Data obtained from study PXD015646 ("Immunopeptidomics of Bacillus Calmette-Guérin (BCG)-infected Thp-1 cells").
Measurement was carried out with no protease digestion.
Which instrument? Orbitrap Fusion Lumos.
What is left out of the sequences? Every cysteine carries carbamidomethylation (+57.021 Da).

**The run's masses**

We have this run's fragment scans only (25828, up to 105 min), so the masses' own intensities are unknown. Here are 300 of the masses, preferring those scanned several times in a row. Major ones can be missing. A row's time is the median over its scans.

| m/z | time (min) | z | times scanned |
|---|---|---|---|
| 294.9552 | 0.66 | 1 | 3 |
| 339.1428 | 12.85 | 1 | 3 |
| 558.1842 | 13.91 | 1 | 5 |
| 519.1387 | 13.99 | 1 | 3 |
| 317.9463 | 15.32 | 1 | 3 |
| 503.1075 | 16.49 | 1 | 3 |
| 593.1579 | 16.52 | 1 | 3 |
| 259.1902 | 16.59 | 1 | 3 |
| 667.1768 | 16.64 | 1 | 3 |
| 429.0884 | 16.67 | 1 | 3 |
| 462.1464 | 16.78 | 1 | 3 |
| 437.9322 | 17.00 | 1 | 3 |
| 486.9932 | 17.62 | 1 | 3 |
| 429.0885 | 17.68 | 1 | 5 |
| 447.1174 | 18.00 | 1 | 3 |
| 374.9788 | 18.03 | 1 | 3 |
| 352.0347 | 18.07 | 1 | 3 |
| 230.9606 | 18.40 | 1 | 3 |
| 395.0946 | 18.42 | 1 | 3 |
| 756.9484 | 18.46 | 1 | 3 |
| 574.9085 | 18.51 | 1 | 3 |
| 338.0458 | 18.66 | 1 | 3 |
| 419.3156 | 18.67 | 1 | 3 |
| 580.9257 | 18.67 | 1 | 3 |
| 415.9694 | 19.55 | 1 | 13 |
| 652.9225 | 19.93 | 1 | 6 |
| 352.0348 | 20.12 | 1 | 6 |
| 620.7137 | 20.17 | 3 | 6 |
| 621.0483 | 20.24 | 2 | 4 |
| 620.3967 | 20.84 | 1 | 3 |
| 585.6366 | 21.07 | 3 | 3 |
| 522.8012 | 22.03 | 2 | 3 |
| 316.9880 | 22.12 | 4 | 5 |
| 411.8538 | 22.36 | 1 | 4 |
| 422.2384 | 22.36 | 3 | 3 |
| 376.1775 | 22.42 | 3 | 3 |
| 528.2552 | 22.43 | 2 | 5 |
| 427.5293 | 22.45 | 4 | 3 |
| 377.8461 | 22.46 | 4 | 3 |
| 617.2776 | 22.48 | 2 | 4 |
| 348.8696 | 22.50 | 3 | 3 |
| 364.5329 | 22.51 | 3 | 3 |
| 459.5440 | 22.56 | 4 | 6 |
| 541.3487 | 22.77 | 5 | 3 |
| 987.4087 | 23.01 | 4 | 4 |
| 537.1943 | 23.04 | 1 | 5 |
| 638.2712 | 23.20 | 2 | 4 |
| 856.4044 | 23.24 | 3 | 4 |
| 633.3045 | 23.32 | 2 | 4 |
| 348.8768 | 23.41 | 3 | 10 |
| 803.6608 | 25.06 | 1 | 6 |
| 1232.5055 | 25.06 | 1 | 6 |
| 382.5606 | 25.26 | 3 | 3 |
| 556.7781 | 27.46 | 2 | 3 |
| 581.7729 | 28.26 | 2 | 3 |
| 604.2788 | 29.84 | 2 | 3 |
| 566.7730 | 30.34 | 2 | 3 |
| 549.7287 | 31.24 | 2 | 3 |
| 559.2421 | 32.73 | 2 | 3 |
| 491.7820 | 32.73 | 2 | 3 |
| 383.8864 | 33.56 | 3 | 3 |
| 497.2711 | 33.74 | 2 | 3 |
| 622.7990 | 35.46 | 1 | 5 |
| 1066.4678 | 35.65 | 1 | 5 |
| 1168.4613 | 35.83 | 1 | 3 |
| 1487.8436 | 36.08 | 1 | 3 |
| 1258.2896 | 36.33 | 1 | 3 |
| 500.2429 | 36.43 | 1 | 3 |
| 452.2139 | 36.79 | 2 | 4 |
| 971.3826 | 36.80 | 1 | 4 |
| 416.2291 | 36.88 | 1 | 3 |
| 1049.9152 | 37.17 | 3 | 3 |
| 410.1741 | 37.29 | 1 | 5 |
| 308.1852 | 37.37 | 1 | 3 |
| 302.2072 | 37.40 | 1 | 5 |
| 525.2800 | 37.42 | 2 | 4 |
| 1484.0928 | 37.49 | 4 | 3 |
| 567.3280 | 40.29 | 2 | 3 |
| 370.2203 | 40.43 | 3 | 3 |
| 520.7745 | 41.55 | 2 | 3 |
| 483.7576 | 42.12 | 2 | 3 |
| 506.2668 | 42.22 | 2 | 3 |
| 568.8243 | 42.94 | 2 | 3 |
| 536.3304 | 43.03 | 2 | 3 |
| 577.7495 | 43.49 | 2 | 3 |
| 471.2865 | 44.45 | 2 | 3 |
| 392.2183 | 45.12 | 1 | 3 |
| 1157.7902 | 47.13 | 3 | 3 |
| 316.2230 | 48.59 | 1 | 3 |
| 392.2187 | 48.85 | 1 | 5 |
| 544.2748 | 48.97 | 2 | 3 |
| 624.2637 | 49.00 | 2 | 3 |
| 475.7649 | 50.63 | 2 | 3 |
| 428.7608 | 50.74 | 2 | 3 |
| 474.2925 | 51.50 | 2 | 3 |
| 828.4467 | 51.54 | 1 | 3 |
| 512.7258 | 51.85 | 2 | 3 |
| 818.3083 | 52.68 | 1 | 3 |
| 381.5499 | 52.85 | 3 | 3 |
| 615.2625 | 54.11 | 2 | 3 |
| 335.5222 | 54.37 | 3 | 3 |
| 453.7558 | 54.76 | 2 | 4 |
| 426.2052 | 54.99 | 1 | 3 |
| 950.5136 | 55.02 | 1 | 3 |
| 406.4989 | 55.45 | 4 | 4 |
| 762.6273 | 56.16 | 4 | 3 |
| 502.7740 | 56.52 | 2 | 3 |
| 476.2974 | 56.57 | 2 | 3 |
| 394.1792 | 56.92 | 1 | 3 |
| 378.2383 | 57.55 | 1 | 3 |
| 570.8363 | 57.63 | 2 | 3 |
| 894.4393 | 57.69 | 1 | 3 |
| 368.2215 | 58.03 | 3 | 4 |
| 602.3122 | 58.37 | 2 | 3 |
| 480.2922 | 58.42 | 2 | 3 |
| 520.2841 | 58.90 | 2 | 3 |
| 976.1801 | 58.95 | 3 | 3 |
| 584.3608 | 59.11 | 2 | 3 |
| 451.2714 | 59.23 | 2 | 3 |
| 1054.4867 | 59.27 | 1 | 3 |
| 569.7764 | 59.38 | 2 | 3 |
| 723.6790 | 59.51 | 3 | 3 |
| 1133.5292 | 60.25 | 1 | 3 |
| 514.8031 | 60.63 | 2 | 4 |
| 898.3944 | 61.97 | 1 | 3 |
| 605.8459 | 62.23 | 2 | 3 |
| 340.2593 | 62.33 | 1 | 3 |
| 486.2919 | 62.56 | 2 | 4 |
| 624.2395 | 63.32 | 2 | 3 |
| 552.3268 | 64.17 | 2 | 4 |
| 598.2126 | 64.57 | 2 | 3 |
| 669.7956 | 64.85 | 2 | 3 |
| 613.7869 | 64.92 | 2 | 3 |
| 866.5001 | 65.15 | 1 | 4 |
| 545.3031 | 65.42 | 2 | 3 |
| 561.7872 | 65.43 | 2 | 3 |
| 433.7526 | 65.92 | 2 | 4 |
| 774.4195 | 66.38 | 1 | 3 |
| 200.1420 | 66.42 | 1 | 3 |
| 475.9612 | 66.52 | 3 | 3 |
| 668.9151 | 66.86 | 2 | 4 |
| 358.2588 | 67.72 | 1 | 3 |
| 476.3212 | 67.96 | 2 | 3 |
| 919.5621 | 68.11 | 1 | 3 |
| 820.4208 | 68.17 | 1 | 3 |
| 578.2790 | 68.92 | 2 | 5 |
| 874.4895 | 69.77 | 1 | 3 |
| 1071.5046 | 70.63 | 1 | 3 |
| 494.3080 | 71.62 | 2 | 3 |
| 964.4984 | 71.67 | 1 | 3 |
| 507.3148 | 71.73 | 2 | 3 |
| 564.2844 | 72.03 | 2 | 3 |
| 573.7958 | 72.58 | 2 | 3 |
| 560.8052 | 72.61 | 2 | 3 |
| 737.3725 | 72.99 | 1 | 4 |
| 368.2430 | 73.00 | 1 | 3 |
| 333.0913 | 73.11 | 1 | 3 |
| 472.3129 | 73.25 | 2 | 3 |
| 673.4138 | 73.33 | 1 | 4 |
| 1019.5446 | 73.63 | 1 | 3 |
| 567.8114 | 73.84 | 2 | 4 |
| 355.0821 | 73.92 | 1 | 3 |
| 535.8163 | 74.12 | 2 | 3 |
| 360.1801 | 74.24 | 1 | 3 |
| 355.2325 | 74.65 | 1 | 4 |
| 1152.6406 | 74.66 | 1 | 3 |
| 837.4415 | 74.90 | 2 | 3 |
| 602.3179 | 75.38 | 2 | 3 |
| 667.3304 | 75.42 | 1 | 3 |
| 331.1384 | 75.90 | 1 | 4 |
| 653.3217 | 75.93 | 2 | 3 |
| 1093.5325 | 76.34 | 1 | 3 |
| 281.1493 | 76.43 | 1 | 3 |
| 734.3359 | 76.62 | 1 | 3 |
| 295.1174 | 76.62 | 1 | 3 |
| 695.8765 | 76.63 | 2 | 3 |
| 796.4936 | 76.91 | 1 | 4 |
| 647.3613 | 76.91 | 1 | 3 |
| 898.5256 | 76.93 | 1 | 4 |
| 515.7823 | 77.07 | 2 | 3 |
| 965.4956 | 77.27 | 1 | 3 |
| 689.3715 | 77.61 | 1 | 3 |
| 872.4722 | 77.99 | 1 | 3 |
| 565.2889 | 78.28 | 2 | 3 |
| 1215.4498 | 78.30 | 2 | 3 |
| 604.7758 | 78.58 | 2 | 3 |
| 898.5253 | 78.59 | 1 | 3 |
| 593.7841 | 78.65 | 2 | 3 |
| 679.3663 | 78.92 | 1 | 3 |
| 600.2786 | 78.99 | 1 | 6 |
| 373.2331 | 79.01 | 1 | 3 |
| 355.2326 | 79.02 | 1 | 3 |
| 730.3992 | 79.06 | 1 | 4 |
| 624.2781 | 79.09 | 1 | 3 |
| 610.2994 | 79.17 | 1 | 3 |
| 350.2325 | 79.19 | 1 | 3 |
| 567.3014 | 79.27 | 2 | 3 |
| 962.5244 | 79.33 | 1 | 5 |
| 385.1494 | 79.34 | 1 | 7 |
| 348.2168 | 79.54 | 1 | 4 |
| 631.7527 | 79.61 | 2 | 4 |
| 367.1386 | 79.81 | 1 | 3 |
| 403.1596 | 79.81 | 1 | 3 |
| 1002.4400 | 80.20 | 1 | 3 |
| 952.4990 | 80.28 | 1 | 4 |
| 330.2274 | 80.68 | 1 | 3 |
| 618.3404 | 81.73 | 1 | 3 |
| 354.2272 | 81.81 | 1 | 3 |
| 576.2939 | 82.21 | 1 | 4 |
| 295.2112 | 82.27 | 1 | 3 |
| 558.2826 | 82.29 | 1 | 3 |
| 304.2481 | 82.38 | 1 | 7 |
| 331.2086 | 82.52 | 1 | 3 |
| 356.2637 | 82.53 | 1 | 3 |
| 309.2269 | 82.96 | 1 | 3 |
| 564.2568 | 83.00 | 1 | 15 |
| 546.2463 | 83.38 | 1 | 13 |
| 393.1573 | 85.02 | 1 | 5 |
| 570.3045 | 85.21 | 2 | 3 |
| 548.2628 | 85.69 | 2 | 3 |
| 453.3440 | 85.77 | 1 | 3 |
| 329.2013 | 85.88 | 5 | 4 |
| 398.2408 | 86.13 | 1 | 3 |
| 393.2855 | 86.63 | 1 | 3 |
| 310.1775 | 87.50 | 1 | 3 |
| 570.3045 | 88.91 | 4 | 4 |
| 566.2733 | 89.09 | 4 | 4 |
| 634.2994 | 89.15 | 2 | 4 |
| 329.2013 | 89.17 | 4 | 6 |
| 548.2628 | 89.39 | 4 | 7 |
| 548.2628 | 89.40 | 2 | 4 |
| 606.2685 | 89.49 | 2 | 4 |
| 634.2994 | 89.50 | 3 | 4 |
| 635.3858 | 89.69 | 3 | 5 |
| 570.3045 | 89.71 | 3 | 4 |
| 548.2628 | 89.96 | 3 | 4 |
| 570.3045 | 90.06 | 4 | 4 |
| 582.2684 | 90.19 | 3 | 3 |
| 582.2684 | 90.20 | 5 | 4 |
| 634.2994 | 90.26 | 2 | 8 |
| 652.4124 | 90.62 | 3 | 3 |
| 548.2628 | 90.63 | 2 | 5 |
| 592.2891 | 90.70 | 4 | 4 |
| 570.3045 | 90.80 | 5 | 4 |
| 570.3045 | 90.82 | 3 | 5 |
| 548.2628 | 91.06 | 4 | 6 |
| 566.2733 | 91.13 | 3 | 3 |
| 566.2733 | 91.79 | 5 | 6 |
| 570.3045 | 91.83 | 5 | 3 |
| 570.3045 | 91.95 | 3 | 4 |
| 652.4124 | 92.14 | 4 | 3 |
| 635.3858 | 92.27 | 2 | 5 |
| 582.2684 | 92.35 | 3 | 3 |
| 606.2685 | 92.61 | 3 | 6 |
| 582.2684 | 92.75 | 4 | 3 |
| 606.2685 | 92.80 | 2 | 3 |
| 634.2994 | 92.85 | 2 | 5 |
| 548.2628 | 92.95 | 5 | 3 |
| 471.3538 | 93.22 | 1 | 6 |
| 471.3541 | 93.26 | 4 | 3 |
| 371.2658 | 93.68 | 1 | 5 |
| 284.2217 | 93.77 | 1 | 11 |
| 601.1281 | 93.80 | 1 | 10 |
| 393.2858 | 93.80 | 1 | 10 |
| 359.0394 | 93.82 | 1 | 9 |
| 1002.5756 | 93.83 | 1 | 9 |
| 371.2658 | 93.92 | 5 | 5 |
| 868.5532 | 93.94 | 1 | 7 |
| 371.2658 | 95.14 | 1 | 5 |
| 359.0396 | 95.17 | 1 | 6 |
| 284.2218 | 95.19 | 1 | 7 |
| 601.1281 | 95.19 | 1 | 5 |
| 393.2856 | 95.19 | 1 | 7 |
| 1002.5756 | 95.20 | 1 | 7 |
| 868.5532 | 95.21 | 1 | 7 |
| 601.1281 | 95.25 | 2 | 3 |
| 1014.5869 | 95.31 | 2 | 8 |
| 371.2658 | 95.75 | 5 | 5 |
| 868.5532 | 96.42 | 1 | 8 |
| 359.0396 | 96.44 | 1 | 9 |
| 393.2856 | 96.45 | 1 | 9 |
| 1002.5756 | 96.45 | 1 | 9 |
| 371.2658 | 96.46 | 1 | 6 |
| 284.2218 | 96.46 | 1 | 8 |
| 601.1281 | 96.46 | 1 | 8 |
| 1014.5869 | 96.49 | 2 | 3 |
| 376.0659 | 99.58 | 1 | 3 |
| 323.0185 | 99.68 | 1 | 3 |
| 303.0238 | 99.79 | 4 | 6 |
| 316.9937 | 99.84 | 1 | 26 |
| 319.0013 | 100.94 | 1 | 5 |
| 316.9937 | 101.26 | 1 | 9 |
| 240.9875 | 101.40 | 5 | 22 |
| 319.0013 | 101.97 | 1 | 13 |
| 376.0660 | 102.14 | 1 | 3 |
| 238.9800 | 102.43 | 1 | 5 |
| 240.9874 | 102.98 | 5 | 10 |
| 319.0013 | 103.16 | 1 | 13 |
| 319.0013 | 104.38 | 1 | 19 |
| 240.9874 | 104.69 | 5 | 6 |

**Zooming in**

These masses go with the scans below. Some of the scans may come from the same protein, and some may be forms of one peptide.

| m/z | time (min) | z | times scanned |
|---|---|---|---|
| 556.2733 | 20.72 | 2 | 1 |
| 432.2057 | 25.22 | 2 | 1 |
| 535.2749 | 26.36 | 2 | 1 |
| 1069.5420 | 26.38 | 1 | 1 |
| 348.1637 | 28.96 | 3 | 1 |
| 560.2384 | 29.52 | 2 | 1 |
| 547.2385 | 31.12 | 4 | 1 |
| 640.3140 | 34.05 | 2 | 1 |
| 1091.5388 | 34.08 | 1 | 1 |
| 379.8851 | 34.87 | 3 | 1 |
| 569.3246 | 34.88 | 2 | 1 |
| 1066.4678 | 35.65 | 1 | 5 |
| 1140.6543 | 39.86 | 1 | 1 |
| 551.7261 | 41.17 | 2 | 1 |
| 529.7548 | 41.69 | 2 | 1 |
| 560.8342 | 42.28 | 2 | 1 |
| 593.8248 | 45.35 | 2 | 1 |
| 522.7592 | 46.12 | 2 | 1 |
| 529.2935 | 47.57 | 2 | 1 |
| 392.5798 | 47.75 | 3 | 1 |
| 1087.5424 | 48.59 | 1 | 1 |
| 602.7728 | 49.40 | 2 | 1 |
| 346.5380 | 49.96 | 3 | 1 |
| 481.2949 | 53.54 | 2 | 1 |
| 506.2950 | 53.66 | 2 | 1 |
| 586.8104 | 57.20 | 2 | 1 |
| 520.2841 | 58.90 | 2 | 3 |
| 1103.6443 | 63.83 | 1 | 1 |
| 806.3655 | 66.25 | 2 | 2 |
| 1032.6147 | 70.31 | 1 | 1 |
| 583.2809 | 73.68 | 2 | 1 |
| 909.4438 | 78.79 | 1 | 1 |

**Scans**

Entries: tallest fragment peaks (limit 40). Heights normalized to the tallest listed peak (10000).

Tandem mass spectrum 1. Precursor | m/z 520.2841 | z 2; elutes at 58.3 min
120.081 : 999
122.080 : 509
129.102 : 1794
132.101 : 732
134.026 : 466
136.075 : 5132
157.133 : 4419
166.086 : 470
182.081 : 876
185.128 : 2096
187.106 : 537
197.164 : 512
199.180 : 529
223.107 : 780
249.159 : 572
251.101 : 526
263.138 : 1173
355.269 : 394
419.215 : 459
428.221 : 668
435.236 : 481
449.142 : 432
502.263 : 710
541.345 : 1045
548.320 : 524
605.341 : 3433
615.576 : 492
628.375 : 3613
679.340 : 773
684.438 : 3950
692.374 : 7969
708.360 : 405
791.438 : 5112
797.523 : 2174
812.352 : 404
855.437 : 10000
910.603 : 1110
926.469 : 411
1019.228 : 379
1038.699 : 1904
Marked peaks: y1 = 132.101, y3 = 435.236, y4 = 548.320, y5 = 605.341, y6 = 692.374, y7 = 855.437, y7^2+ = 428.221, b2 = 185.128, y5-64 = 541.345, y6-64 = 628.375, y7-64 = 791.438, y7-18^2+ = 419.215, a2 = 157.133, YS-28 internal = 223.107, YS internal = 251.101, immonium Y = 136.075
Top hit: ALYSGLM(ox)RL (near certain, 99%)
Source protein: Cytochrome P450 2S1 (CYP2S1, Q96SQ9, Homo sapiens)

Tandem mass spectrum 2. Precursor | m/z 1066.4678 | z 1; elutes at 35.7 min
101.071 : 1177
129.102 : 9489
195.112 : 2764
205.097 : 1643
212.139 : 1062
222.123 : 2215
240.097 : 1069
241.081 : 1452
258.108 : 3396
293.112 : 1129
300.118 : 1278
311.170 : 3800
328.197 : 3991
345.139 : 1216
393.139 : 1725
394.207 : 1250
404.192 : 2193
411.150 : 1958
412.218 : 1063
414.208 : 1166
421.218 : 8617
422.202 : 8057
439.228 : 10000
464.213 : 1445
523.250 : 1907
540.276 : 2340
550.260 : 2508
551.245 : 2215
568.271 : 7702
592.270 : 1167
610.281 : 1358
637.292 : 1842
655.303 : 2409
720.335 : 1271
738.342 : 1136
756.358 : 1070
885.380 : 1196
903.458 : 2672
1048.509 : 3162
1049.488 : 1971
Marked peaks: b3 = 311.170, b4 = 439.228, b5 = 568.271, b6 = 655.303, y2-18 = 293.112, b4-18 = 421.218, b4-17 = 422.202, b5-18 = 550.260, b5-17 = 551.245, b6-18 = 637.292, b7-18 = 738.342, a5 = 540.276, QE-18 internal = 240.097, QE internal = 258.108, AKQ internal = 328.197, QES internal = 345.139, immonium Q = 101.071
Top hit: (pyro)-QAKQESTEY (near certain, 99%)
Source protein: Vimentin (VIM, P08670, Homo sapiens)

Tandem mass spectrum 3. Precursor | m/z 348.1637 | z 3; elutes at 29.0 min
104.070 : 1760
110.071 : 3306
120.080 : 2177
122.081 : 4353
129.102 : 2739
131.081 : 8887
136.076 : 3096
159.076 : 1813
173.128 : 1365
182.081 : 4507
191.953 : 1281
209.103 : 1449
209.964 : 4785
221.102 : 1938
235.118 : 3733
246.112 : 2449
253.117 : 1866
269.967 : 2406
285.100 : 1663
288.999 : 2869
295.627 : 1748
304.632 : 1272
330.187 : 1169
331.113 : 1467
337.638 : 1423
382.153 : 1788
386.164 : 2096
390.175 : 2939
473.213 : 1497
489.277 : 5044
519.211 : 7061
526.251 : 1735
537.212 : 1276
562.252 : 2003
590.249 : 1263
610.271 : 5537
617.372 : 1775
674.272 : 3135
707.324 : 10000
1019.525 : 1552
Marked peaks: y1 = 182.081, y2 = 253.117, y3 = 390.175, y4 = 537.212, y5 = 674.272, y5^2+ = 337.638, y6^2+ = 386.164, y4-64 = 473.213, y5-64 = 610.271, y6-64 = 707.324, a2 = 173.128, PHM(ox) internal = 382.153, PHM(ox)H internal = 519.211, PHM(ox)HA internal = 590.249, immonium H = 110.071, immonium Y = 136.076
Top hit: ISAPHM(ox)HAY (near certain, 99%)
Source protein: Protein-L-isoaspartate(D-aspartate) O-methyltransferase (PCMT1, P22061, Homo sapiens)

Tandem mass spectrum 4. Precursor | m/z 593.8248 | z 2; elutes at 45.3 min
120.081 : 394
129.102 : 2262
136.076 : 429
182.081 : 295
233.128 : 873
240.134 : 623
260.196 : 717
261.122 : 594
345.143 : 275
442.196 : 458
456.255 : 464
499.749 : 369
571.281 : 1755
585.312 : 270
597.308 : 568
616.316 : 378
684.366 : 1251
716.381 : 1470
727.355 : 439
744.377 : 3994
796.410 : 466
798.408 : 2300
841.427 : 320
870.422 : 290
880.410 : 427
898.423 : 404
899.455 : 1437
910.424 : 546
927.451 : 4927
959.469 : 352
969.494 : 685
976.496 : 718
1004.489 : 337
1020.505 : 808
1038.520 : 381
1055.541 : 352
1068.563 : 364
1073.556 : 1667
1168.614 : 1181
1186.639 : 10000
Marked peaks: y2 = 260.196, b4 = 456.255, b5 = 571.281, b6 = 684.366, b7 = 798.408, b8 = 927.451, b9 = 1055.541, b8-17 = 910.424, b9-17 = 1038.520, a8 = 899.455, precursor-17^2+ = 585.312, precursor = 1186.639
Top hit: RLADDLNEKI (near certain, 98%)
Source protein: Myocardin-related transcription factor B (MRTFB, Q9ULH7, Homo sapiens) (or a close relative)

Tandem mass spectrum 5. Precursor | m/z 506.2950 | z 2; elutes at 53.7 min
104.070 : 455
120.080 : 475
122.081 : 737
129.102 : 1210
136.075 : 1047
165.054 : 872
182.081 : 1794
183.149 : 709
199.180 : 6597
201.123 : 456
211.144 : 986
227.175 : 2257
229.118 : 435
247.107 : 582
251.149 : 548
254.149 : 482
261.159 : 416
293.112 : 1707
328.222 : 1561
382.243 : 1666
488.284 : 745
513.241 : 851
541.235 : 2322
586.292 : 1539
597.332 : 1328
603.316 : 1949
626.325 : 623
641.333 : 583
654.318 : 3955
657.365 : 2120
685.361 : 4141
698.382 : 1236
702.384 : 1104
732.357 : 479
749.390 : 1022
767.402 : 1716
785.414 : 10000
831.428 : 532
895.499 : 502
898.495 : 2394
Marked peaks: y3 = 382.243, y5 = 597.332, y6 = 698.382, y7 = 785.414, y8 = 898.495, b2 = 227.175, b7 = 767.402, b7-18 = 749.390, a2 = 199.180, LS internal = 201.123, HL internal = 251.149
Top hit: LLSTSQHLL (near certain, 99%)
Source protein: Transcription factor Sp9 (SP9, P0CG40, Homo sapiens)

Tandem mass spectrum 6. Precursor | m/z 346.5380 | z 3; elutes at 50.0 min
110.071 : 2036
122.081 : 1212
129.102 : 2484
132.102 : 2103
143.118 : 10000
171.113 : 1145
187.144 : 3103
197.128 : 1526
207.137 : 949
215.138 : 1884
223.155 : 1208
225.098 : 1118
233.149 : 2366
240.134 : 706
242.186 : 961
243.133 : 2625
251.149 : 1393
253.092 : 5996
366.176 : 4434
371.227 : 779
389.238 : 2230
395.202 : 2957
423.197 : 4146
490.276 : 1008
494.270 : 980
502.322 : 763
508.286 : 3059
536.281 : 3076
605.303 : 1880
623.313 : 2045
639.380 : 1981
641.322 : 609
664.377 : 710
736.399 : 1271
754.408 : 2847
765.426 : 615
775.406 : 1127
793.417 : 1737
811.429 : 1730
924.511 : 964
Marked peaks: y1 = 132.102, y3 = 389.238, y4 = 502.322, y5 = 639.380, y6 = 754.408, y8 = 924.511, b2 = 171.113, b5 = 536.281, y2-18 = 243.133, y3-18 = 371.227, y6-18 = 736.399, a2 = 143.118, a5 = 508.286, IDH internal = 366.176, GIDH internal = 423.197, DHIK internal = 494.270, immonium H = 110.071
Top hit: IGIDHIKEL (near certain, 99%)
Source protein: Protein-L-isoaspartate(D-aspartate) O-methyltransferase (PCMT1, P22061, Homo sapiens)

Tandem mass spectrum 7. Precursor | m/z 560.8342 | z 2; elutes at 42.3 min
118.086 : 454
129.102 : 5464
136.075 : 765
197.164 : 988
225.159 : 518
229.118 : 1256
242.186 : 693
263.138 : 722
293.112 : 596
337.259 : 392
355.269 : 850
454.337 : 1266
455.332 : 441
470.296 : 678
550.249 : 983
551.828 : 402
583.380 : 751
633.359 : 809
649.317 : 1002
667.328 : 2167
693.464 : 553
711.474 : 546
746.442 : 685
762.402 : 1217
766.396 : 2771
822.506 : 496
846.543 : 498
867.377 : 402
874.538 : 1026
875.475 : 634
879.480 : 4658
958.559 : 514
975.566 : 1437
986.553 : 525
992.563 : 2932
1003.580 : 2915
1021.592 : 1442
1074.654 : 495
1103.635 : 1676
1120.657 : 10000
Marked peaks: y1 = 118.086, y5 = 667.328, y6 = 766.396, y7 = 879.480, y8 = 992.563, b2 = 242.186, b3 = 355.269, b4 = 454.337, b6 = 711.474, b7 = 874.538, b8 = 1003.580, y2-18 = 229.118, y5-18 = 649.317, b2-17 = 225.159, b3-18 = 337.259, b6-18 = 693.464, b8-17 = 986.553, a7 = 846.543, precursor-18^2+ = 551.828, precursor = 1120.657, EY internal = 293.112, IVKE internal = 470.296, KEYE internal = 550.249, immonium Y = 136.075
Top hit: KLIVKEYEV (near certain, 99%)
Source protein: Testis-specific Y-encoded-like protein 1 (TSPYL1, Q9H0U9, Homo sapiens)

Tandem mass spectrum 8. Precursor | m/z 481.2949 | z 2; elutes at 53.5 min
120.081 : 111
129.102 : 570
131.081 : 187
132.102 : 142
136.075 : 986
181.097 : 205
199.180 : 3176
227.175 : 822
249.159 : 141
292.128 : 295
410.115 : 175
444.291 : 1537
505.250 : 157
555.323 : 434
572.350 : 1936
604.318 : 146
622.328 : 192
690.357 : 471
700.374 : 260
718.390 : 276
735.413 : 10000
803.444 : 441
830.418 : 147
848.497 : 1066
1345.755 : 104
Marked peaks: y1 = 132.102, y4 = 444.291, y5 = 572.350, y6 = 735.413, y7 = 848.497, b2 = 227.175, y5-17 = 555.323, y6-17 = 718.390, a2 = 199.180, YQ internal = 292.128, YQGR internal = 505.250, immonium Y = 136.075
Top hit: LIYQGRVL (near certain, 99%)
Source protein: Large proline-rich protein BAG6 (BAG6, P46379, Homo sapiens)

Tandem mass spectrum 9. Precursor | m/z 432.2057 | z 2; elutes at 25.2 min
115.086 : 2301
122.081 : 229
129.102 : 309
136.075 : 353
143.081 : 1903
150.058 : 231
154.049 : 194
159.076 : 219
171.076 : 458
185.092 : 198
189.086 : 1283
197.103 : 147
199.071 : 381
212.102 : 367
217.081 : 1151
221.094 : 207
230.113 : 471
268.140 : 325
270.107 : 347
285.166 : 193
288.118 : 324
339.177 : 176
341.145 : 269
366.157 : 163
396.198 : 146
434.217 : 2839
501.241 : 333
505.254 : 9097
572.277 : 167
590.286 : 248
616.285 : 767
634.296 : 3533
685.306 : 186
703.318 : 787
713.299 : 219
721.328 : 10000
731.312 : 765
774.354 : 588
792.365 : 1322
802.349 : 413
Marked peaks: y1 = 150.058, y2 = 221.094, y4 = 434.217, y5 = 505.254, y6 = 634.296, y7 = 721.328, y8 = 792.365, b2 = 143.081, b3 = 230.113, y6-18 = 616.285, y7-18 = 703.318, y8-18 = 774.354, b3-18 = 212.102, b4-18 = 341.145, a2 = 115.086, AS internal = 159.076, SE-28 internal = 189.086, SE-18 internal = 199.071, SE internal = 217.081, ASE-18 internal = 270.107, AGR internal = 285.166, ASE internal = 288.118
Top hit: AASEAGRAM (near certain, 99%)
Source protein: Protein FAM50A (FAM50A, Q14320, Homo sapiens)

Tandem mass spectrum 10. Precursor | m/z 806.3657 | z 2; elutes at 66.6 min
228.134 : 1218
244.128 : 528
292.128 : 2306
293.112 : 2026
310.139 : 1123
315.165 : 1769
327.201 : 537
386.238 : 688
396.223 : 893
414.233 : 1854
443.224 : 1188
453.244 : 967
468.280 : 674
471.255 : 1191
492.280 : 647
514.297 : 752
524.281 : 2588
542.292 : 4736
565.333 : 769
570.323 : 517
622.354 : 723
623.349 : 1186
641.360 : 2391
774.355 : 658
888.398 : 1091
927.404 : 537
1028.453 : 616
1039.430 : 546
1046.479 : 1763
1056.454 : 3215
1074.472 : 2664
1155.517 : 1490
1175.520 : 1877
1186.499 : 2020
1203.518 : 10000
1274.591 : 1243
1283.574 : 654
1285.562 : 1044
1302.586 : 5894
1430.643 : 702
Marked peaks: y2 = 310.139, b6 = 774.355, b7 = 888.398, b8 = 1074.472, b9 = 1203.518, b10 = 1302.586, b11 = 1430.643, y2-18 = 292.128, y2-17 = 293.112, b9-17 = 1186.499, b10-17 = 1285.562, a8 = 1046.479, a9 = 1175.520, a10 = 1274.591, VQ internal = 228.134
Top hit: FPYTHQNWEVQY (near certain, 99%)
Source protein: Protein YIF1A (YIF1A, O95070, Homo sapiens)

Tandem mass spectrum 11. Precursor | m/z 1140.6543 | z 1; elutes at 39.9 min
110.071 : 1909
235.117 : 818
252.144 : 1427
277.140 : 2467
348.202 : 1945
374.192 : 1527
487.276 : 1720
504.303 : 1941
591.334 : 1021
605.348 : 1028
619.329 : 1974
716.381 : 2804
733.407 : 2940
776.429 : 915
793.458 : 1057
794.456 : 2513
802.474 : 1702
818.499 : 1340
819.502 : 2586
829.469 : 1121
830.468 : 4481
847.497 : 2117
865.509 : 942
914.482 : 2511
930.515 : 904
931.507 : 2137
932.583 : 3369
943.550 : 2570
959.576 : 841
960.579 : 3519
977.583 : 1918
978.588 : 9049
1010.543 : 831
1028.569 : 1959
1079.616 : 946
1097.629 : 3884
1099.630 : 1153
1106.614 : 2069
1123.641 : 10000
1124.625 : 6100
Marked peaks: y6 = 793.458, y7 = 930.515, b3 = 348.202, b4 = 504.303, b5 = 605.348, b6 = 733.407, b8 = 959.576, y6-17 = 776.429, y8-17 = 1010.543, b4-17 = 487.276, b6-17 = 716.381, b7-17 = 829.469, immonium H = 110.071
Top hit: LPHRTQILY (near certain, 99%)
Source protein: tRNA (adenine(58)-N(1))-methyltransferase catalytic subunit TRMT61A (TRMT61A, Q96FX7, Homo sapiens)

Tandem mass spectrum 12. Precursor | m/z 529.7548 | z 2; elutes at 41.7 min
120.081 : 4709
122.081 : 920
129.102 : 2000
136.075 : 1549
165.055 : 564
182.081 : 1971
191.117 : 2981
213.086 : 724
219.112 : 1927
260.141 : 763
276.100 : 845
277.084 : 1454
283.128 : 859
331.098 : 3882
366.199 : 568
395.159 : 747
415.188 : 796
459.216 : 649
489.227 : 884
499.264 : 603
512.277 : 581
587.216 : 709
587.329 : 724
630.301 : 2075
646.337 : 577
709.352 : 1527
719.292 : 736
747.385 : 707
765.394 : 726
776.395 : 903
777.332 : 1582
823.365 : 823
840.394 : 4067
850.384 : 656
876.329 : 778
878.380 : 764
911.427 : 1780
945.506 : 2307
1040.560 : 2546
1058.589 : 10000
Marked peaks: y3 = 395.159, y6 = 709.352, y7 = 840.394, y8 = 911.427, b2 = 219.112, b7 = 765.394, y2-18 = 276.100, y2-17 = 277.084, y7-64 = 776.395, y7-17 = 823.365, b6-18 = 646.337, b7-18 = 747.385, a2 = 191.117, immonium F = 120.081
Top hit: FAMKSVTQM(ox) (near certain, 99%)
Source protein: Cytochrome P450 20A1 (CYP20A1, Q6UW02, Homo sapiens)

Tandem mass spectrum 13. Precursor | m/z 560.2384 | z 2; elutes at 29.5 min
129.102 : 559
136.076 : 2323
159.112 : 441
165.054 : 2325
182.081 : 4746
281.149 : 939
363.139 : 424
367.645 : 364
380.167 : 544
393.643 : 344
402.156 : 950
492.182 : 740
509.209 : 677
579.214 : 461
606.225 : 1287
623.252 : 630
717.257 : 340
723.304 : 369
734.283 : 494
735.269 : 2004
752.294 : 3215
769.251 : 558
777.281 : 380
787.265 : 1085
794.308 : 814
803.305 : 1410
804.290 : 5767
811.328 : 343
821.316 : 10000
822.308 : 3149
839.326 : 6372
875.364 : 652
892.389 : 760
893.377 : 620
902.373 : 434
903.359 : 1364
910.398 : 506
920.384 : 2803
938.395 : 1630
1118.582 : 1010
Marked peaks: y1 = 182.081, y2 = 281.149, b3 = 380.167, b4 = 509.209, b5 = 623.252, b6 = 752.294, b7 = 839.326, b8 = 938.395, b3-17 = 363.139, b4-17 = 492.182, b5-17 = 606.225, b6-18 = 734.283, b6-17 = 735.269, b6-18^2+ = 367.645, b7-18 = 821.316, b8-18 = 920.384, a7 = 811.328, a8 = 910.398, immonium Y = 136.076
Top hit: QNHENESVY (near certain, 99%)
Source protein: Importin subunit alpha-1 (KPNA2, P52292, Homo sapiens)

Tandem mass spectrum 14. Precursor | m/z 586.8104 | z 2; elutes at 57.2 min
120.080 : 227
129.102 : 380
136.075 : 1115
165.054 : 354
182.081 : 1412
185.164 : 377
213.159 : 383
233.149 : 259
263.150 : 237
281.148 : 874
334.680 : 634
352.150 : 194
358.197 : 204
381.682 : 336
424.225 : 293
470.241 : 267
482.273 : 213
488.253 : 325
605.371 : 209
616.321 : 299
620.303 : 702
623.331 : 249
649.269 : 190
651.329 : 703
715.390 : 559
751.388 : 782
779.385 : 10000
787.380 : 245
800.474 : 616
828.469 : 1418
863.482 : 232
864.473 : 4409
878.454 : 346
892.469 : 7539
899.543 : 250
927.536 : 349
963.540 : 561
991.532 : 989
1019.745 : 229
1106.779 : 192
Marked peaks: y1 = 182.081, y2 = 281.148, b5 = 651.329, b6 = 779.385, b7 = 892.469, b8 = 991.532, b6-64 = 715.390, b6-17^2+ = 381.682, b7-64 = 828.469, b8-64 = 927.536, a5 = 623.331, a6 = 751.388, a7 = 864.473, a8 = 963.540, IV-28 internal = 185.164, IV internal = 213.159, immonium Y = 136.075
Top hit: YM(ox)RALQIVY (near certain, 99%)
Source protein: Kinetochore protein Nuf2 (NUF2, Q9BZD4, Homo sapiens)

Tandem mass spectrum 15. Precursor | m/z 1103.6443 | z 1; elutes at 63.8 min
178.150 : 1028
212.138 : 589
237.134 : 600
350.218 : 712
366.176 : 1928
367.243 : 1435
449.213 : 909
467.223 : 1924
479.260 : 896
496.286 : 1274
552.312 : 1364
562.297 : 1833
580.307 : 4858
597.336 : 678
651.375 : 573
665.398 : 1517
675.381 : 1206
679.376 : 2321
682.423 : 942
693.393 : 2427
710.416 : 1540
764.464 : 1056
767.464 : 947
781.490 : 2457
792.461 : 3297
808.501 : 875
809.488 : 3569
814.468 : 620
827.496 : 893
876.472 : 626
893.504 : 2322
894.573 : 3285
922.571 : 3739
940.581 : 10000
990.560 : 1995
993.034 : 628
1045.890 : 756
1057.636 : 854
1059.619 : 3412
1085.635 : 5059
Marked peaks: y7 = 893.504, y8 = 990.560, b3 = 367.243, b4 = 496.286, b5 = 597.336, b6 = 710.416, b7 = 809.488, b8 = 922.571, y7-17 = 876.472, b4-17 = 479.260, b5-17 = 580.307, b6-17 = 693.393, b7-17 = 792.461, a6 = 682.423, a7 = 781.490, a8 = 894.573, precursor-18 = 1085.635
Top hit: IPRETLVLY (near certain, 99%)
Source protein: Cytochrome P450 20A1 (CYP20A1, Q6UW02, Homo sapiens)

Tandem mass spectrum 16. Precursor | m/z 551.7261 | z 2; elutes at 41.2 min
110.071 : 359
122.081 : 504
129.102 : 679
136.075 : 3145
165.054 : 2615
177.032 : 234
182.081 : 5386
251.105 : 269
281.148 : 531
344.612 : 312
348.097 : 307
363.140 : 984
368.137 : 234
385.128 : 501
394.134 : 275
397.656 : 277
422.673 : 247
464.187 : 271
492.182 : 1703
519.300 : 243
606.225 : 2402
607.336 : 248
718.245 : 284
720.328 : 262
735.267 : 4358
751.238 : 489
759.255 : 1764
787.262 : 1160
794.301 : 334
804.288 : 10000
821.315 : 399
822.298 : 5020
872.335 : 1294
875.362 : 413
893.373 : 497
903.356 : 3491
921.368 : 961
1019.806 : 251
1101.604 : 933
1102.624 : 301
Against scan 13, the neutral mass is about 17.02 Da lighter. Shared peaks include scan 13's y1 and y2. Shifted by that mass: scan 13's b3 to 363.140, b4 to 492.182, b5 to 606.225, b6 to 735.267, b7 to 822.298.
Marked peaks: y1 = 182.081, y2 = 281.148, b3 = 363.140, b4 = 492.182, b5 = 606.225, b6 = 735.267, b6^2+ = 368.137, b7 = 822.298, b8 = 921.368, b6-17 = 718.245, b7-18 = 804.288, b8-18 = 903.356, a4 = 464.187, a7 = 794.301, a8 = 893.373, immonium H = 110.071, immonium Y = 136.075
Top hit: (pyro)-QNHENESVY (near certain, 99%)
Source protein: Importin subunit alpha-1 (KPNA2, P52292, Homo sapiens)

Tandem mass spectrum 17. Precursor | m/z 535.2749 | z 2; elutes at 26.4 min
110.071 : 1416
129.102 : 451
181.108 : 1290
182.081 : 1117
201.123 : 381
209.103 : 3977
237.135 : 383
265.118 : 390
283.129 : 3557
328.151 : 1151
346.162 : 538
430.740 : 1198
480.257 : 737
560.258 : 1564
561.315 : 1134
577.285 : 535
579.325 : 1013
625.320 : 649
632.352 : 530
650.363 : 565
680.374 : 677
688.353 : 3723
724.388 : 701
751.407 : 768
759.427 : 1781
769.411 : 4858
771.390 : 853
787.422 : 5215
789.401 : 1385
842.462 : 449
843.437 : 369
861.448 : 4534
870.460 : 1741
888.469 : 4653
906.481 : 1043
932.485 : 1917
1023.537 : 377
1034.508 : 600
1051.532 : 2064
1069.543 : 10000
Marked peaks: y1 = 182.081, y2 = 283.129, y5 = 625.320, y6 = 724.388, y7 = 861.448, y8 = 932.485, b2 = 209.103, b3 = 346.162, b5 = 560.258, b6 = 688.353, b7 = 787.422, b8 = 888.469, y2-18 = 265.118, y7-18 = 843.437, b3-18 = 328.151, b7-18 = 769.411, b8-18 = 870.460, a2 = 181.108, a7 = 759.427, precursor = 1069.543, VT internal = 201.123, HV internal = 237.135, HVDK internal = 480.257, immonium H = 110.071
Top hit: HAHVDKVTY (near certain, 99%)
Source protein: 2-oxoglutarate and iron-dependent oxygenase domain-containing protein 3 (OGFOD3, Q6PK18, Homo sapiens)

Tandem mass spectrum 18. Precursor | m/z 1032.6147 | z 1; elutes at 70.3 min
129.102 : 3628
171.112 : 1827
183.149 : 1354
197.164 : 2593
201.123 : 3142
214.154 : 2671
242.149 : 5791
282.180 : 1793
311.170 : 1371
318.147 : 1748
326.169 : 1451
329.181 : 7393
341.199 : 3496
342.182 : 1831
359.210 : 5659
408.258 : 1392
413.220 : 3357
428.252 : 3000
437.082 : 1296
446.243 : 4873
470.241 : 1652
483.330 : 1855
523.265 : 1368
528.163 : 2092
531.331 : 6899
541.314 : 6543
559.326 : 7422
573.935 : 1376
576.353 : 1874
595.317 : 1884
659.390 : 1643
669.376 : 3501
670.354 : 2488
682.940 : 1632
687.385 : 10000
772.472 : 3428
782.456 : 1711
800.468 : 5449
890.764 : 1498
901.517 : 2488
Marked peaks: b3 = 359.210, b4 = 446.243, b5 = 559.326, b6 = 687.385, b7 = 800.468, b8 = 901.517, b5-18 = 541.314, b6-18 = 669.376, b6-17 = 670.354, b7-18 = 782.456, a5 = 531.331, a6 = 659.390, a7 = 772.472, SIQ-18 internal = 311.170, MVS internal = 318.147, SIQ internal = 329.181, VSIQ internal = 428.252
Top hit: KMVSIQITL (near certain, 99%)
Source protein: AP-3 complex subunit beta-1 (AP3B1, O00203, Homo sapiens)

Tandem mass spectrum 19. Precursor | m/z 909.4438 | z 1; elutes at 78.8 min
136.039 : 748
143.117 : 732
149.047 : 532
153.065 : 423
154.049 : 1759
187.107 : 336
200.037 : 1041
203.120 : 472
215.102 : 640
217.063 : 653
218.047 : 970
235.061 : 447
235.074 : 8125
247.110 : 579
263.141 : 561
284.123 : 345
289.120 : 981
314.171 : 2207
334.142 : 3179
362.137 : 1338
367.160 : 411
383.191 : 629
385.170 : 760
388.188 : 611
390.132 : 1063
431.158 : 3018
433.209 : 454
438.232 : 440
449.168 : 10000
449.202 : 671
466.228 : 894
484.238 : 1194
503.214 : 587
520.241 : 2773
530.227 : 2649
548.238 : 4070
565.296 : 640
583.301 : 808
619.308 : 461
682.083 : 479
Marked peaks: y2 = 263.141, b2 = 235.074, b3 = 334.142, b4 = 449.168, b5 = 548.238, b4-64 = 385.170, b4-18 = 431.158, b5-64 = 484.238, b5-18 = 530.227, a5 = 520.241, VD-28 internal = 187.107, VD internal = 215.102, M(ox)V internal = 247.110, VDV internal = 314.171, M(ox)VD internal = 362.137
Top hit: SM(ox)VDVVML (very likely, 95%)
Source protein: Large proline-rich protein BAG6 (BAG6, P46379, Homo sapiens)

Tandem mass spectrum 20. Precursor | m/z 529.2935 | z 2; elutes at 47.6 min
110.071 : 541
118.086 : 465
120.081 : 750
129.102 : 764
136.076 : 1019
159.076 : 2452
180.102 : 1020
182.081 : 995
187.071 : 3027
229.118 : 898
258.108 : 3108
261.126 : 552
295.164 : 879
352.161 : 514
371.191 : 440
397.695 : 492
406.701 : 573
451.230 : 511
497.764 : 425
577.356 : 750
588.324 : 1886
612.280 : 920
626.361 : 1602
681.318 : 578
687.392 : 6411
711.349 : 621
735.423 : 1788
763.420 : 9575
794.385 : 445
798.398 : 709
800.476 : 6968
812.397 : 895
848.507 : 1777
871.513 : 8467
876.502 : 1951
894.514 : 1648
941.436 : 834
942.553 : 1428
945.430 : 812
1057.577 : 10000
Marked peaks: y1 = 182.081, y2 = 295.164, y4 = 588.324, y5 = 687.392, y6 = 800.476, y7 = 871.513, y8 = 942.553, b2 = 187.071, b3 = 258.108, b4 = 371.191, b6 = 626.361, b7 = 763.420, b8 = 876.502, a2 = 159.076, a7 = 735.423, a8 = 848.507, precursor = 1057.577, immonium H = 110.071, immonium Y = 136.076
Top hit: DAALVRHLY (near certain, 99%)
Source protein: Rho family-interacting cell polarization regulator 1 (RIPOR1, Q6ZS17, Homo sapiens)
Probable co-eluting peptide: LM(ox)VDHVTEV (2+, m/z 529.76): y1 = 118.086, b2 = 261.126, b5 = 612.280, b6 = 711.349, y7 = 798.398, b7 = 812.397, b8 = 941.436, y8 = 945.430

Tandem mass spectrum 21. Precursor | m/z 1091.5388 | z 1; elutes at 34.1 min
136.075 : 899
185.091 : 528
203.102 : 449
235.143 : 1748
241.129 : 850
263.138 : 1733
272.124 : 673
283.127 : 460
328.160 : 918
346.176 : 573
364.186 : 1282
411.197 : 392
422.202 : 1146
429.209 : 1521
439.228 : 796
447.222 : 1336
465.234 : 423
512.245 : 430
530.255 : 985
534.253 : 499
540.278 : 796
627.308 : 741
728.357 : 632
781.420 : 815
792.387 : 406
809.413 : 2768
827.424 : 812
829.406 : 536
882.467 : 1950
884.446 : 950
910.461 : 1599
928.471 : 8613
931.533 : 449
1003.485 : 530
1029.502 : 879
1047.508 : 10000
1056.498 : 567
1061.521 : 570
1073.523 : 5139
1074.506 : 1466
Marked peaks: y2 = 283.127, y3 = 439.228, y4 = 540.278, y5 = 627.308, y6 = 728.357, y7 = 829.406, y8 = 928.471, b2 = 263.138, b3 = 364.186, b4 = 465.234, b7 = 809.413, b8 = 910.461, b4-18 = 447.222, b5-18 = 534.253, b7-17 = 792.387, a2 = 235.143, a7 = 781.420, a8 = 882.467, precursor-18 = 1073.523, precursor-17 = 1074.506, TT-18 internal = 185.091, TT internal = 203.102, immonium Y = 136.075
Top hit: YVTTSTRTY (near certain, 99%)
Source protein: Vimentin (VIM, P08670, Homo sapiens)

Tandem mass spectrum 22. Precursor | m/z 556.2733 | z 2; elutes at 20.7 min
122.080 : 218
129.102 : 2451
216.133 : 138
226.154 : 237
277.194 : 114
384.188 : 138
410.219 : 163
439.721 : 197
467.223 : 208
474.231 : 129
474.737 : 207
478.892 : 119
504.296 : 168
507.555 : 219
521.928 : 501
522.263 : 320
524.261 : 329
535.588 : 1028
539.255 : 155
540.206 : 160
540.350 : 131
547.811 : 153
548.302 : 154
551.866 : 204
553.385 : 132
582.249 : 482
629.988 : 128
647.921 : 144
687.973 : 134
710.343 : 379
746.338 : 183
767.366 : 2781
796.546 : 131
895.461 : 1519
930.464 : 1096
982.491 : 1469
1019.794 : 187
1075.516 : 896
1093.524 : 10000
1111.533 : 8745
Marked peaks: y3 = 467.223, y4 = 582.249, y5 = 710.343, y6 = 767.366, y6^2+ = 384.188, y7 = 895.461, y8 = 982.491, b8 = 930.464, y7-17^2+ = 439.721, precursor = 1111.533
Top hit: ESKGKDREY (near certain, 99%)
Source protein: Ubiquitin-conjugating enzyme E2 R1 (CDC34, P49427, Homo sapiens)

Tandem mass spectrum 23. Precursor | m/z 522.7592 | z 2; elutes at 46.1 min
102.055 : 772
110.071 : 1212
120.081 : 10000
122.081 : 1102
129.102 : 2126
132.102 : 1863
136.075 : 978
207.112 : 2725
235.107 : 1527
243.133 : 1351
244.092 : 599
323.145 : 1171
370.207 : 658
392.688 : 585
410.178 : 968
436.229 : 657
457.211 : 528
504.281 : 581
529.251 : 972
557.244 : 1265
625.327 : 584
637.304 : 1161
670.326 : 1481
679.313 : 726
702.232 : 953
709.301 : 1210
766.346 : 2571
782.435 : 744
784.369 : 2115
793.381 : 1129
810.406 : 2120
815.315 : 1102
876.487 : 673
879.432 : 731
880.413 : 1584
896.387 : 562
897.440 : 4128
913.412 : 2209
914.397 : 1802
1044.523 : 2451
Marked peaks: y1 = 132.102, y5 = 625.327, y7 = 810.406, y8 = 897.440, b2 = 235.107, b5 = 557.244, b6 = 670.326, b7 = 784.369, b7^2+ = 392.688, b8 = 913.412, b8^2+ = 457.211, y2-18 = 243.133, y7-17 = 793.381, y8-18 = 879.432, y8-17 = 880.413, b8-17 = 896.387, a2 = 207.112, a5 = 529.251, NE internal = 244.092, NAH internal = 323.145, SNAH internal = 410.178, NAHI internal = 436.229, immonium E = 102.055, immonium H = 110.071, immonium F = 120.081
Top hit: FSNAHINEL (near certain, 99%)
Source protein: Transcription termination factor 4, mitochondrial (MTERF4, Q7Z6M4, Homo sapiens)

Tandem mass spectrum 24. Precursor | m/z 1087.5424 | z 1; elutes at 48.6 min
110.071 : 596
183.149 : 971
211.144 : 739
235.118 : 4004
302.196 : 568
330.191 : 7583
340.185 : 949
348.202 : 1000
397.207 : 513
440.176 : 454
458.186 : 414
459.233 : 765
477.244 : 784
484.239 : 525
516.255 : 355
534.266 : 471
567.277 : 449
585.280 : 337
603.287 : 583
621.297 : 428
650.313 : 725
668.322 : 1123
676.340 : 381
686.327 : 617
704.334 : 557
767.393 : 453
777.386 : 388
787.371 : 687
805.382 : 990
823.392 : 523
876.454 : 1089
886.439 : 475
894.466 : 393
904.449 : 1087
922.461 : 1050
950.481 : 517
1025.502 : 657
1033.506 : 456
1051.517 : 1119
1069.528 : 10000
Marked peaks: y9 = 950.481, b2 = 235.118, b3 = 348.202, b4 = 477.244, b5 = 534.266, b6 = 621.297, b8 = 823.392, b9 = 922.461, b5-18 = 516.255, b6-18 = 603.287, b7-18 = 704.334, b8-18 = 805.382, b9-18 = 904.449, a9 = 894.466, precursor-18 = 1069.528, PI-28 internal = 183.149, PI internal = 211.144, PIE internal = 340.185, PIEG internal = 397.207, PIEGS internal = 484.239, immonium H = 110.071
Top hit: HPIEGSTTVF (near certain, 99%)
Source protein: Fatty acid synthase (FASN, P49327, Homo sapiens)

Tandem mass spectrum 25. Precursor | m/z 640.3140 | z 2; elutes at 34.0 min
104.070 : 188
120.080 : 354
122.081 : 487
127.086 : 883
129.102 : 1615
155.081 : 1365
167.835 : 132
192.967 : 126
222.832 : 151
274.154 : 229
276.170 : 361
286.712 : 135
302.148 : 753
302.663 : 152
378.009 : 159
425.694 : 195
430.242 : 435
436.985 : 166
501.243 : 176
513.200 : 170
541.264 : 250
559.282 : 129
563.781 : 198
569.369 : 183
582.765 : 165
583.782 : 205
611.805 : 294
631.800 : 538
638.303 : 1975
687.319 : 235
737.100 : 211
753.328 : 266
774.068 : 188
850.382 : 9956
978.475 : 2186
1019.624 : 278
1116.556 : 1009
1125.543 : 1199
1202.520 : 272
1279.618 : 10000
Marked peaks: y3 = 501.243, y4 = 638.303, y5 = 753.328, y6 = 850.382, y6^2+ = 425.694, y7 = 978.475, y8 = 1125.543, y9^2+ = 611.805, b2 = 155.081, b3 = 302.148, b4 = 430.242, b9-17^2+ = 541.264, a2 = 127.086, a3 = 274.154, precursor-17^2+ = 631.800, precursor = 1279.618, FK internal = 276.170, immonium F = 120.080
Top hit: GPFKPDHYRY (near certain, 99%)
Source protein: Adenosylhomocysteinase (AHCY, P23526, Homo sapiens)

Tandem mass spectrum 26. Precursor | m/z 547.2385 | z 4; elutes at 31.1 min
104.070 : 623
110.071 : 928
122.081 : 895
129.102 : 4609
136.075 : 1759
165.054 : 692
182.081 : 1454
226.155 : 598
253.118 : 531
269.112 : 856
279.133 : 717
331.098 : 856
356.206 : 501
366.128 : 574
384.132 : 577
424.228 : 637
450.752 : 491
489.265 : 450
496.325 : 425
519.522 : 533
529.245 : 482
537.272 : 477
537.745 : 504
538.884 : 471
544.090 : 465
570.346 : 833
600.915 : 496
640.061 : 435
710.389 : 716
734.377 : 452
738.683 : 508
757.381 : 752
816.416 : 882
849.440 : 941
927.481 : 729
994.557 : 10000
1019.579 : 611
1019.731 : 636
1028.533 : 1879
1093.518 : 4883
Marked peaks: none
Top hit: unidentified

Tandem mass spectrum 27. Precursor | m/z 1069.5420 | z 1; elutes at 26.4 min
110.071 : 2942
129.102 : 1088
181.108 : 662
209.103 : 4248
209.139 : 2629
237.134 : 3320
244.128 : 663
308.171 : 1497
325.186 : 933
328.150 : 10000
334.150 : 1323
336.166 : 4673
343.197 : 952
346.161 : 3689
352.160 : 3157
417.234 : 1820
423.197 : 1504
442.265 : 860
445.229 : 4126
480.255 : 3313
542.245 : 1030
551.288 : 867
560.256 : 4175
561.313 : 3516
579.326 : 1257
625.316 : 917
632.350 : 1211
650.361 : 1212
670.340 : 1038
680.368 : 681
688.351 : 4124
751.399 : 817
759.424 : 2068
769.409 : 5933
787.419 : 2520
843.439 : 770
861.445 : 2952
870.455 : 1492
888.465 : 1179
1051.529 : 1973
The same neutral mass as scan 17, at another charge and at about the same time. Shared peaks include scan 17's b2, b3, b5, b6, b7, b8, y5 and y7.
Marked peaks: y5 = 625.316, y7 = 861.445, b2 = 209.103, b3 = 346.161, b4 = 445.229, b5 = 560.256, b6 = 688.351, b7 = 787.419, b8 = 888.465, y7-18 = 843.439, b5-18 = 542.245, b6-18 = 670.340, b7-18 = 769.409, b8-18 = 870.455, a2 = 181.108, a4 = 417.234, a7 = 759.424, precursor-18 = 1051.529, HV-28 internal = 209.139, HV internal = 237.134, DK internal = 244.128, AHV internal = 308.171, VDK internal = 343.197, HVD internal = 352.160, AHVD internal = 423.197, VDKV internal = 442.265, HVDK internal = 480.255, immonium H = 110.071
Top hit: HAHVDKVTY (near certain, 99%)
Source protein: 2-oxoglutarate and iron-dependent oxygenase domain-containing protein 3 (OGFOD3, Q6PK18, Homo sapiens)

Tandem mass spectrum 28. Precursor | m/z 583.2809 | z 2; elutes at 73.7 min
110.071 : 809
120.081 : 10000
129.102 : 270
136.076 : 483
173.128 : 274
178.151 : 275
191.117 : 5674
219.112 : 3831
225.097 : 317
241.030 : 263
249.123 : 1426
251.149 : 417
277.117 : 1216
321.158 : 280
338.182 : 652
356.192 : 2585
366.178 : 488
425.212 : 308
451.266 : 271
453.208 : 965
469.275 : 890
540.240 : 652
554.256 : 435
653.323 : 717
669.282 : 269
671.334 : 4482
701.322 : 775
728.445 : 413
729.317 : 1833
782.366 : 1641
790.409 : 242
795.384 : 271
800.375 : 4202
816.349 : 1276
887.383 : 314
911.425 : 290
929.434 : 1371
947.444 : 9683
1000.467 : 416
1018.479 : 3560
Marked peaks: y3 = 356.192, y4 = 469.275, y6 = 671.334, y7 = 800.375, y9 = 1018.479, b2 = 219.112, b3 = 366.178, y4-18 = 451.266, y6-18 = 653.323, y7-18 = 782.366, y8-18 = 929.434, y9-18 = 1000.467, a2 = 191.117, a3 = 338.182, HS internal = 225.097, FE-28 internal = 249.123, LH internal = 251.149, FE internal = 277.117, SDLH internal = 453.208, immonium H = 110.071, immonium F = 120.081
Top hit: FAFESDLHSL (near certain, 99%)
Source protein: Cell division cycle protein 20 homolog (CDC20, Q12834, Homo sapiens)

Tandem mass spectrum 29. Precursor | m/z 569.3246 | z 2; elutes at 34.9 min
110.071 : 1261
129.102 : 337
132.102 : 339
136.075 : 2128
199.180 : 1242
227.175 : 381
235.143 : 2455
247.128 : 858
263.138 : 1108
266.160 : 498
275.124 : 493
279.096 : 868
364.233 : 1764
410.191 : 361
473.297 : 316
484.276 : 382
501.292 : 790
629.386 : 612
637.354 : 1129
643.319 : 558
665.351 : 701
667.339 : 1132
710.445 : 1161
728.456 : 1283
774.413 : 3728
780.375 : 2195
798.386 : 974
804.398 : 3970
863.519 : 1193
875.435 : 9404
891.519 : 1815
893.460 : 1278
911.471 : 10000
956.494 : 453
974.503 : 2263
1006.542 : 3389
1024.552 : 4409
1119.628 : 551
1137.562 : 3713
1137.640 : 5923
Marked peaks: y1 = 132.102, y2 = 247.128, y3 = 410.191, y5 = 637.354, y6 = 774.413, y7 = 911.471, y8 = 1024.552, b2 = 227.175, b3 = 364.233, b4 = 501.292, b5 = 629.386, b6 = 728.456, b7 = 891.519, b8 = 1006.542, y7-18 = 893.460, b6-18 = 710.445, a2 = 199.180, a4 = 473.297, a7 = 863.519, precursor = 1137.640, VY-28 internal = 235.143, VY internal = 263.138, HK internal = 266.160, HH internal = 275.124, YD internal = 279.096, immonium H = 110.071, immonium Y = 136.075
Top hit: ILHHKVYDL (near certain, 99%)
Source protein: Cytochrome b5 (CYB5A, P00167, Homo sapiens)

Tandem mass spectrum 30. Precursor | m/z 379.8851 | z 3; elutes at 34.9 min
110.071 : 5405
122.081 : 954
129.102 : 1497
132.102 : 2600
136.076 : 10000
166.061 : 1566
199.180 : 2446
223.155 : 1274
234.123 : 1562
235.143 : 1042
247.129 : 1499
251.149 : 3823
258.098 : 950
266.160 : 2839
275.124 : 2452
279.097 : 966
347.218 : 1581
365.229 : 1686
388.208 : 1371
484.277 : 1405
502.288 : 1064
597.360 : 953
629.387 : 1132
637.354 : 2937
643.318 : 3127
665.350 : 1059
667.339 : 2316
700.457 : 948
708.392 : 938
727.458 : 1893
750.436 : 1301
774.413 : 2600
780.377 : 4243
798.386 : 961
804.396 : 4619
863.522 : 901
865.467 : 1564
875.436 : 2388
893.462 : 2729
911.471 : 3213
The same neutral mass as scan 29, at another charge and at about the same time. The peaks in common include that scan's b5, y1, y2, y5, y6 and y7.
Marked peaks: y1 = 132.102, y2 = 247.129, y5 = 637.354, y6 = 774.413, y7 = 911.471, b4^2+ = 251.149, b5 = 629.387, y7-18 = 893.462, a2 = 199.180, HK internal = 266.160, HH internal = 275.124, YD internal = 279.097, HKV internal = 365.229, LHH internal = 388.208, HHKV internal = 502.288, immonium H = 110.071, immonium Y = 136.076
Top hit: ILHHKVYDL (near certain, 99%)
Source protein: Cytochrome b5 (CYB5A, P00167, Homo sapiens)

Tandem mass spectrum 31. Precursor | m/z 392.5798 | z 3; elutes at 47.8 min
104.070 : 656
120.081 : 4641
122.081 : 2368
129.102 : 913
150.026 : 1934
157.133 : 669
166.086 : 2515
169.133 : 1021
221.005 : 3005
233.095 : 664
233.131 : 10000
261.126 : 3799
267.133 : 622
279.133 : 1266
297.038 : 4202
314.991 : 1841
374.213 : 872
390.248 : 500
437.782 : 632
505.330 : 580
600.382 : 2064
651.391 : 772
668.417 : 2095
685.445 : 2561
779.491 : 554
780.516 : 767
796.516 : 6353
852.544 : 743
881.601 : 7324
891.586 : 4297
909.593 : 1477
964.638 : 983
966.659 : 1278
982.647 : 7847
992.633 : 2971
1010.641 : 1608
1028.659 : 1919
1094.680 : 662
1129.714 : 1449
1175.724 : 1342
Marked peaks: y1 = 166.086, y2 = 267.133, b5 = 668.417, b6 = 796.516, b7 = 909.593, b8 = 1010.641, b5-17 = 651.391, b6-17 = 779.491, b6-17^2+ = 390.248, b7-18 = 891.586, b8-18 = 992.633, a7 = 881.601, a8 = 982.647, precursor = 1175.724, immonium F = 120.081
Top hit: RIRLEKLTF (very likely, 90%)
Source protein: Inhibitor of Bruton tyrosine kinase (IBTK, Q9P2D0, Homo sapiens)

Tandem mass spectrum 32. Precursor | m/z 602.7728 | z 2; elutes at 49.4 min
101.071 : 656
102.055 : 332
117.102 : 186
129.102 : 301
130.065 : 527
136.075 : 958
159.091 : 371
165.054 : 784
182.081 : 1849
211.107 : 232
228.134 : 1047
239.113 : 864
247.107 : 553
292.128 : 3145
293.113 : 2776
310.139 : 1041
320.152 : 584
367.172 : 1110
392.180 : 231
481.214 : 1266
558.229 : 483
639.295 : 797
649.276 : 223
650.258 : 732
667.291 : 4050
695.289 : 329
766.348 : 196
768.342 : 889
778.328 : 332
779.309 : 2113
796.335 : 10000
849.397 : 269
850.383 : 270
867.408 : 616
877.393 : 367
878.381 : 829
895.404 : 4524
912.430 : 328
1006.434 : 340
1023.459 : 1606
Relative to scan 10, the neutral mass is about 407.19 Da lighter. The peaks in common include scan 10's y2. Moved by the same mass: scan 10's b6 to 367.172 (b3 here), b7 to 481.214 (b4 here), b8 to 667.291 (b5 here), b9 to 796.335 (b6 here), b10 to 895.404 (b7 here).
Marked peaks: y1 = 182.081, y2 = 310.139, b2 = 239.113, b3 = 367.172, b4 = 481.214, b5 = 667.291, b6 = 796.335, b7 = 895.404, b8 = 1023.459, y2-18 = 292.128, y2-17 = 293.113, y3-17 = 392.180, b5-18 = 649.276, b6-18 = 778.328, b6-17 = 779.309, b7-18 = 877.393, b7-17 = 878.381, b8-17 = 1006.434, a5 = 639.295, a6 = 768.342, a7 = 867.408, VQ internal = 228.134, QNWE internal = 558.229, immonium Q = 101.071, immonium E = 102.055, immonium Y = 136.075, immonium W = 159.091
Top hit: THQNWEVQY (near certain, 99%)
Source protein: Protein YIF1A (YIF1A, O95070, Homo sapiens)

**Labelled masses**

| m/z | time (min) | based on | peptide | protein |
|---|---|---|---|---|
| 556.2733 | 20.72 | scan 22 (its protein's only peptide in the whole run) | ESKGKDREY | CDC34 (rests on one peptide) |
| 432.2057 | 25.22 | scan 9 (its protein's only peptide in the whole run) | AASEAGRAM | FAM50A (rests on one peptide) |
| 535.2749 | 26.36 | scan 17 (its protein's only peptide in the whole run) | HAHVDKVTY | OGFOD3 (rests on one peptide) |
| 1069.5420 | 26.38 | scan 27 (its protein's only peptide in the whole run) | HAHVDKVTY | OGFOD3 (rests on one peptide) |
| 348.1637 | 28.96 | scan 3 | ISAPHM(ox)HAY | PCMT1 |
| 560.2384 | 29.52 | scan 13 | QNHENESVY | KPNA2 |
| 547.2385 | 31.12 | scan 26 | unassigned | - |
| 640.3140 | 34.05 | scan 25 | GPFKPDHYRY | AHCY |
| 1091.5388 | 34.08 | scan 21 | YVTTSTRTY | VIM |
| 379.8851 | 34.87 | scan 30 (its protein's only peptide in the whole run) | ILHHKVYDL | CYB5A (rests on one peptide) |
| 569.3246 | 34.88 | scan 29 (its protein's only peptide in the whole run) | ILHHKVYDL | CYB5A (rests on one peptide) |
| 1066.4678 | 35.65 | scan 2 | (pyro)-QAKQESTEY | VIM |
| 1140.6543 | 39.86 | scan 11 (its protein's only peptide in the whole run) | LPHRTQILY | TRMT61A (rests on one peptide) |
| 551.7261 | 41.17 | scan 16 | (pyro)-QNHENESVY | KPNA2 |
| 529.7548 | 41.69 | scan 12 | FAMKSVTQM(ox) | CYP20A1 |
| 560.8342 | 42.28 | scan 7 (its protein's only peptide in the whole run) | KLIVKEYEV | TSPYL1 (rests on one peptide) |
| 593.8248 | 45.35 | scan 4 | RLADDLNEKI | MRTFB (or a close relative) |
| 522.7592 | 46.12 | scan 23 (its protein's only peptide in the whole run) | FSNAHINEL | MTERF4 (rests on one peptide) |
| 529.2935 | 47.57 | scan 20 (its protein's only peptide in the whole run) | DAALVRHLY | RIPOR1 (rests on one peptide) |
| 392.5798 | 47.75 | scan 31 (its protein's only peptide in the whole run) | RIRLEKLTF | IBTK (rests on one peptide) |
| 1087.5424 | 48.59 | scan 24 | HPIEGSTTVF | FASN |
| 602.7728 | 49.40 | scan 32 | THQNWEVQY | YIF1A |
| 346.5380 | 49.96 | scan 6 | IGIDHIKEL | PCMT1 |
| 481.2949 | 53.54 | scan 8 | LIYQGRVL | BAG6 |
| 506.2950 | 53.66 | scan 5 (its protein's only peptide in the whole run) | LLSTSQHLL | SP9 (rests on one peptide) |
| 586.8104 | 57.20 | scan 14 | YM(ox)RALQIVY | NUF2 |
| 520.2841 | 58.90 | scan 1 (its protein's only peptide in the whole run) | ALYSGLM(ox)RL | CYP2S1 (rests on one peptide) |
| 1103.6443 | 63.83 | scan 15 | IPRETLVLY | CYP20A1 |
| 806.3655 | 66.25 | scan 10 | FPYTHQNWEVQY | YIF1A |
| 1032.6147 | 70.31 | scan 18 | KMVSIQITL | AP3B1 |
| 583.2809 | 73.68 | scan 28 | FAFESDLHSL | CDC20 |
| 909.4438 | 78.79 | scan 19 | SM(ox)VDVVML | BAG6 |

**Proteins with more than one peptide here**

- Scans 2 and 21: 2 peptides of Vimentin (VIM, P08670, Homo sapiens). These scans cover residues 30-38 and 311-319 of its 466 residues.
- Scans 3 and 6: 2 peptides of Protein-L-isoaspartate(D-aspartate) O-methyltransferase (PCMT1, P22061, Homo sapiens). These scans cover residues 59-67 and 107-115 of its 227 residues.
- Scans 8 and 19: 2 peptides of Large proline-rich protein BAG6 (BAG6, P46379, Homo sapiens). These scans cover residues 59-66 and 763-770 of its 1132 residues.
- Scans 10 and 32: 2 peptides of Protein YIF1A (YIF1A, O95070, Homo sapiens). These scans cover residues 111-122 of its 293 residues.
- Scans 12 and 15: 2 peptides of Cytochrome P450 20A1 (CYP20A1, Q6UW02, Homo sapiens). These scans cover residues 171-179 and 358-366 of its 462 residues.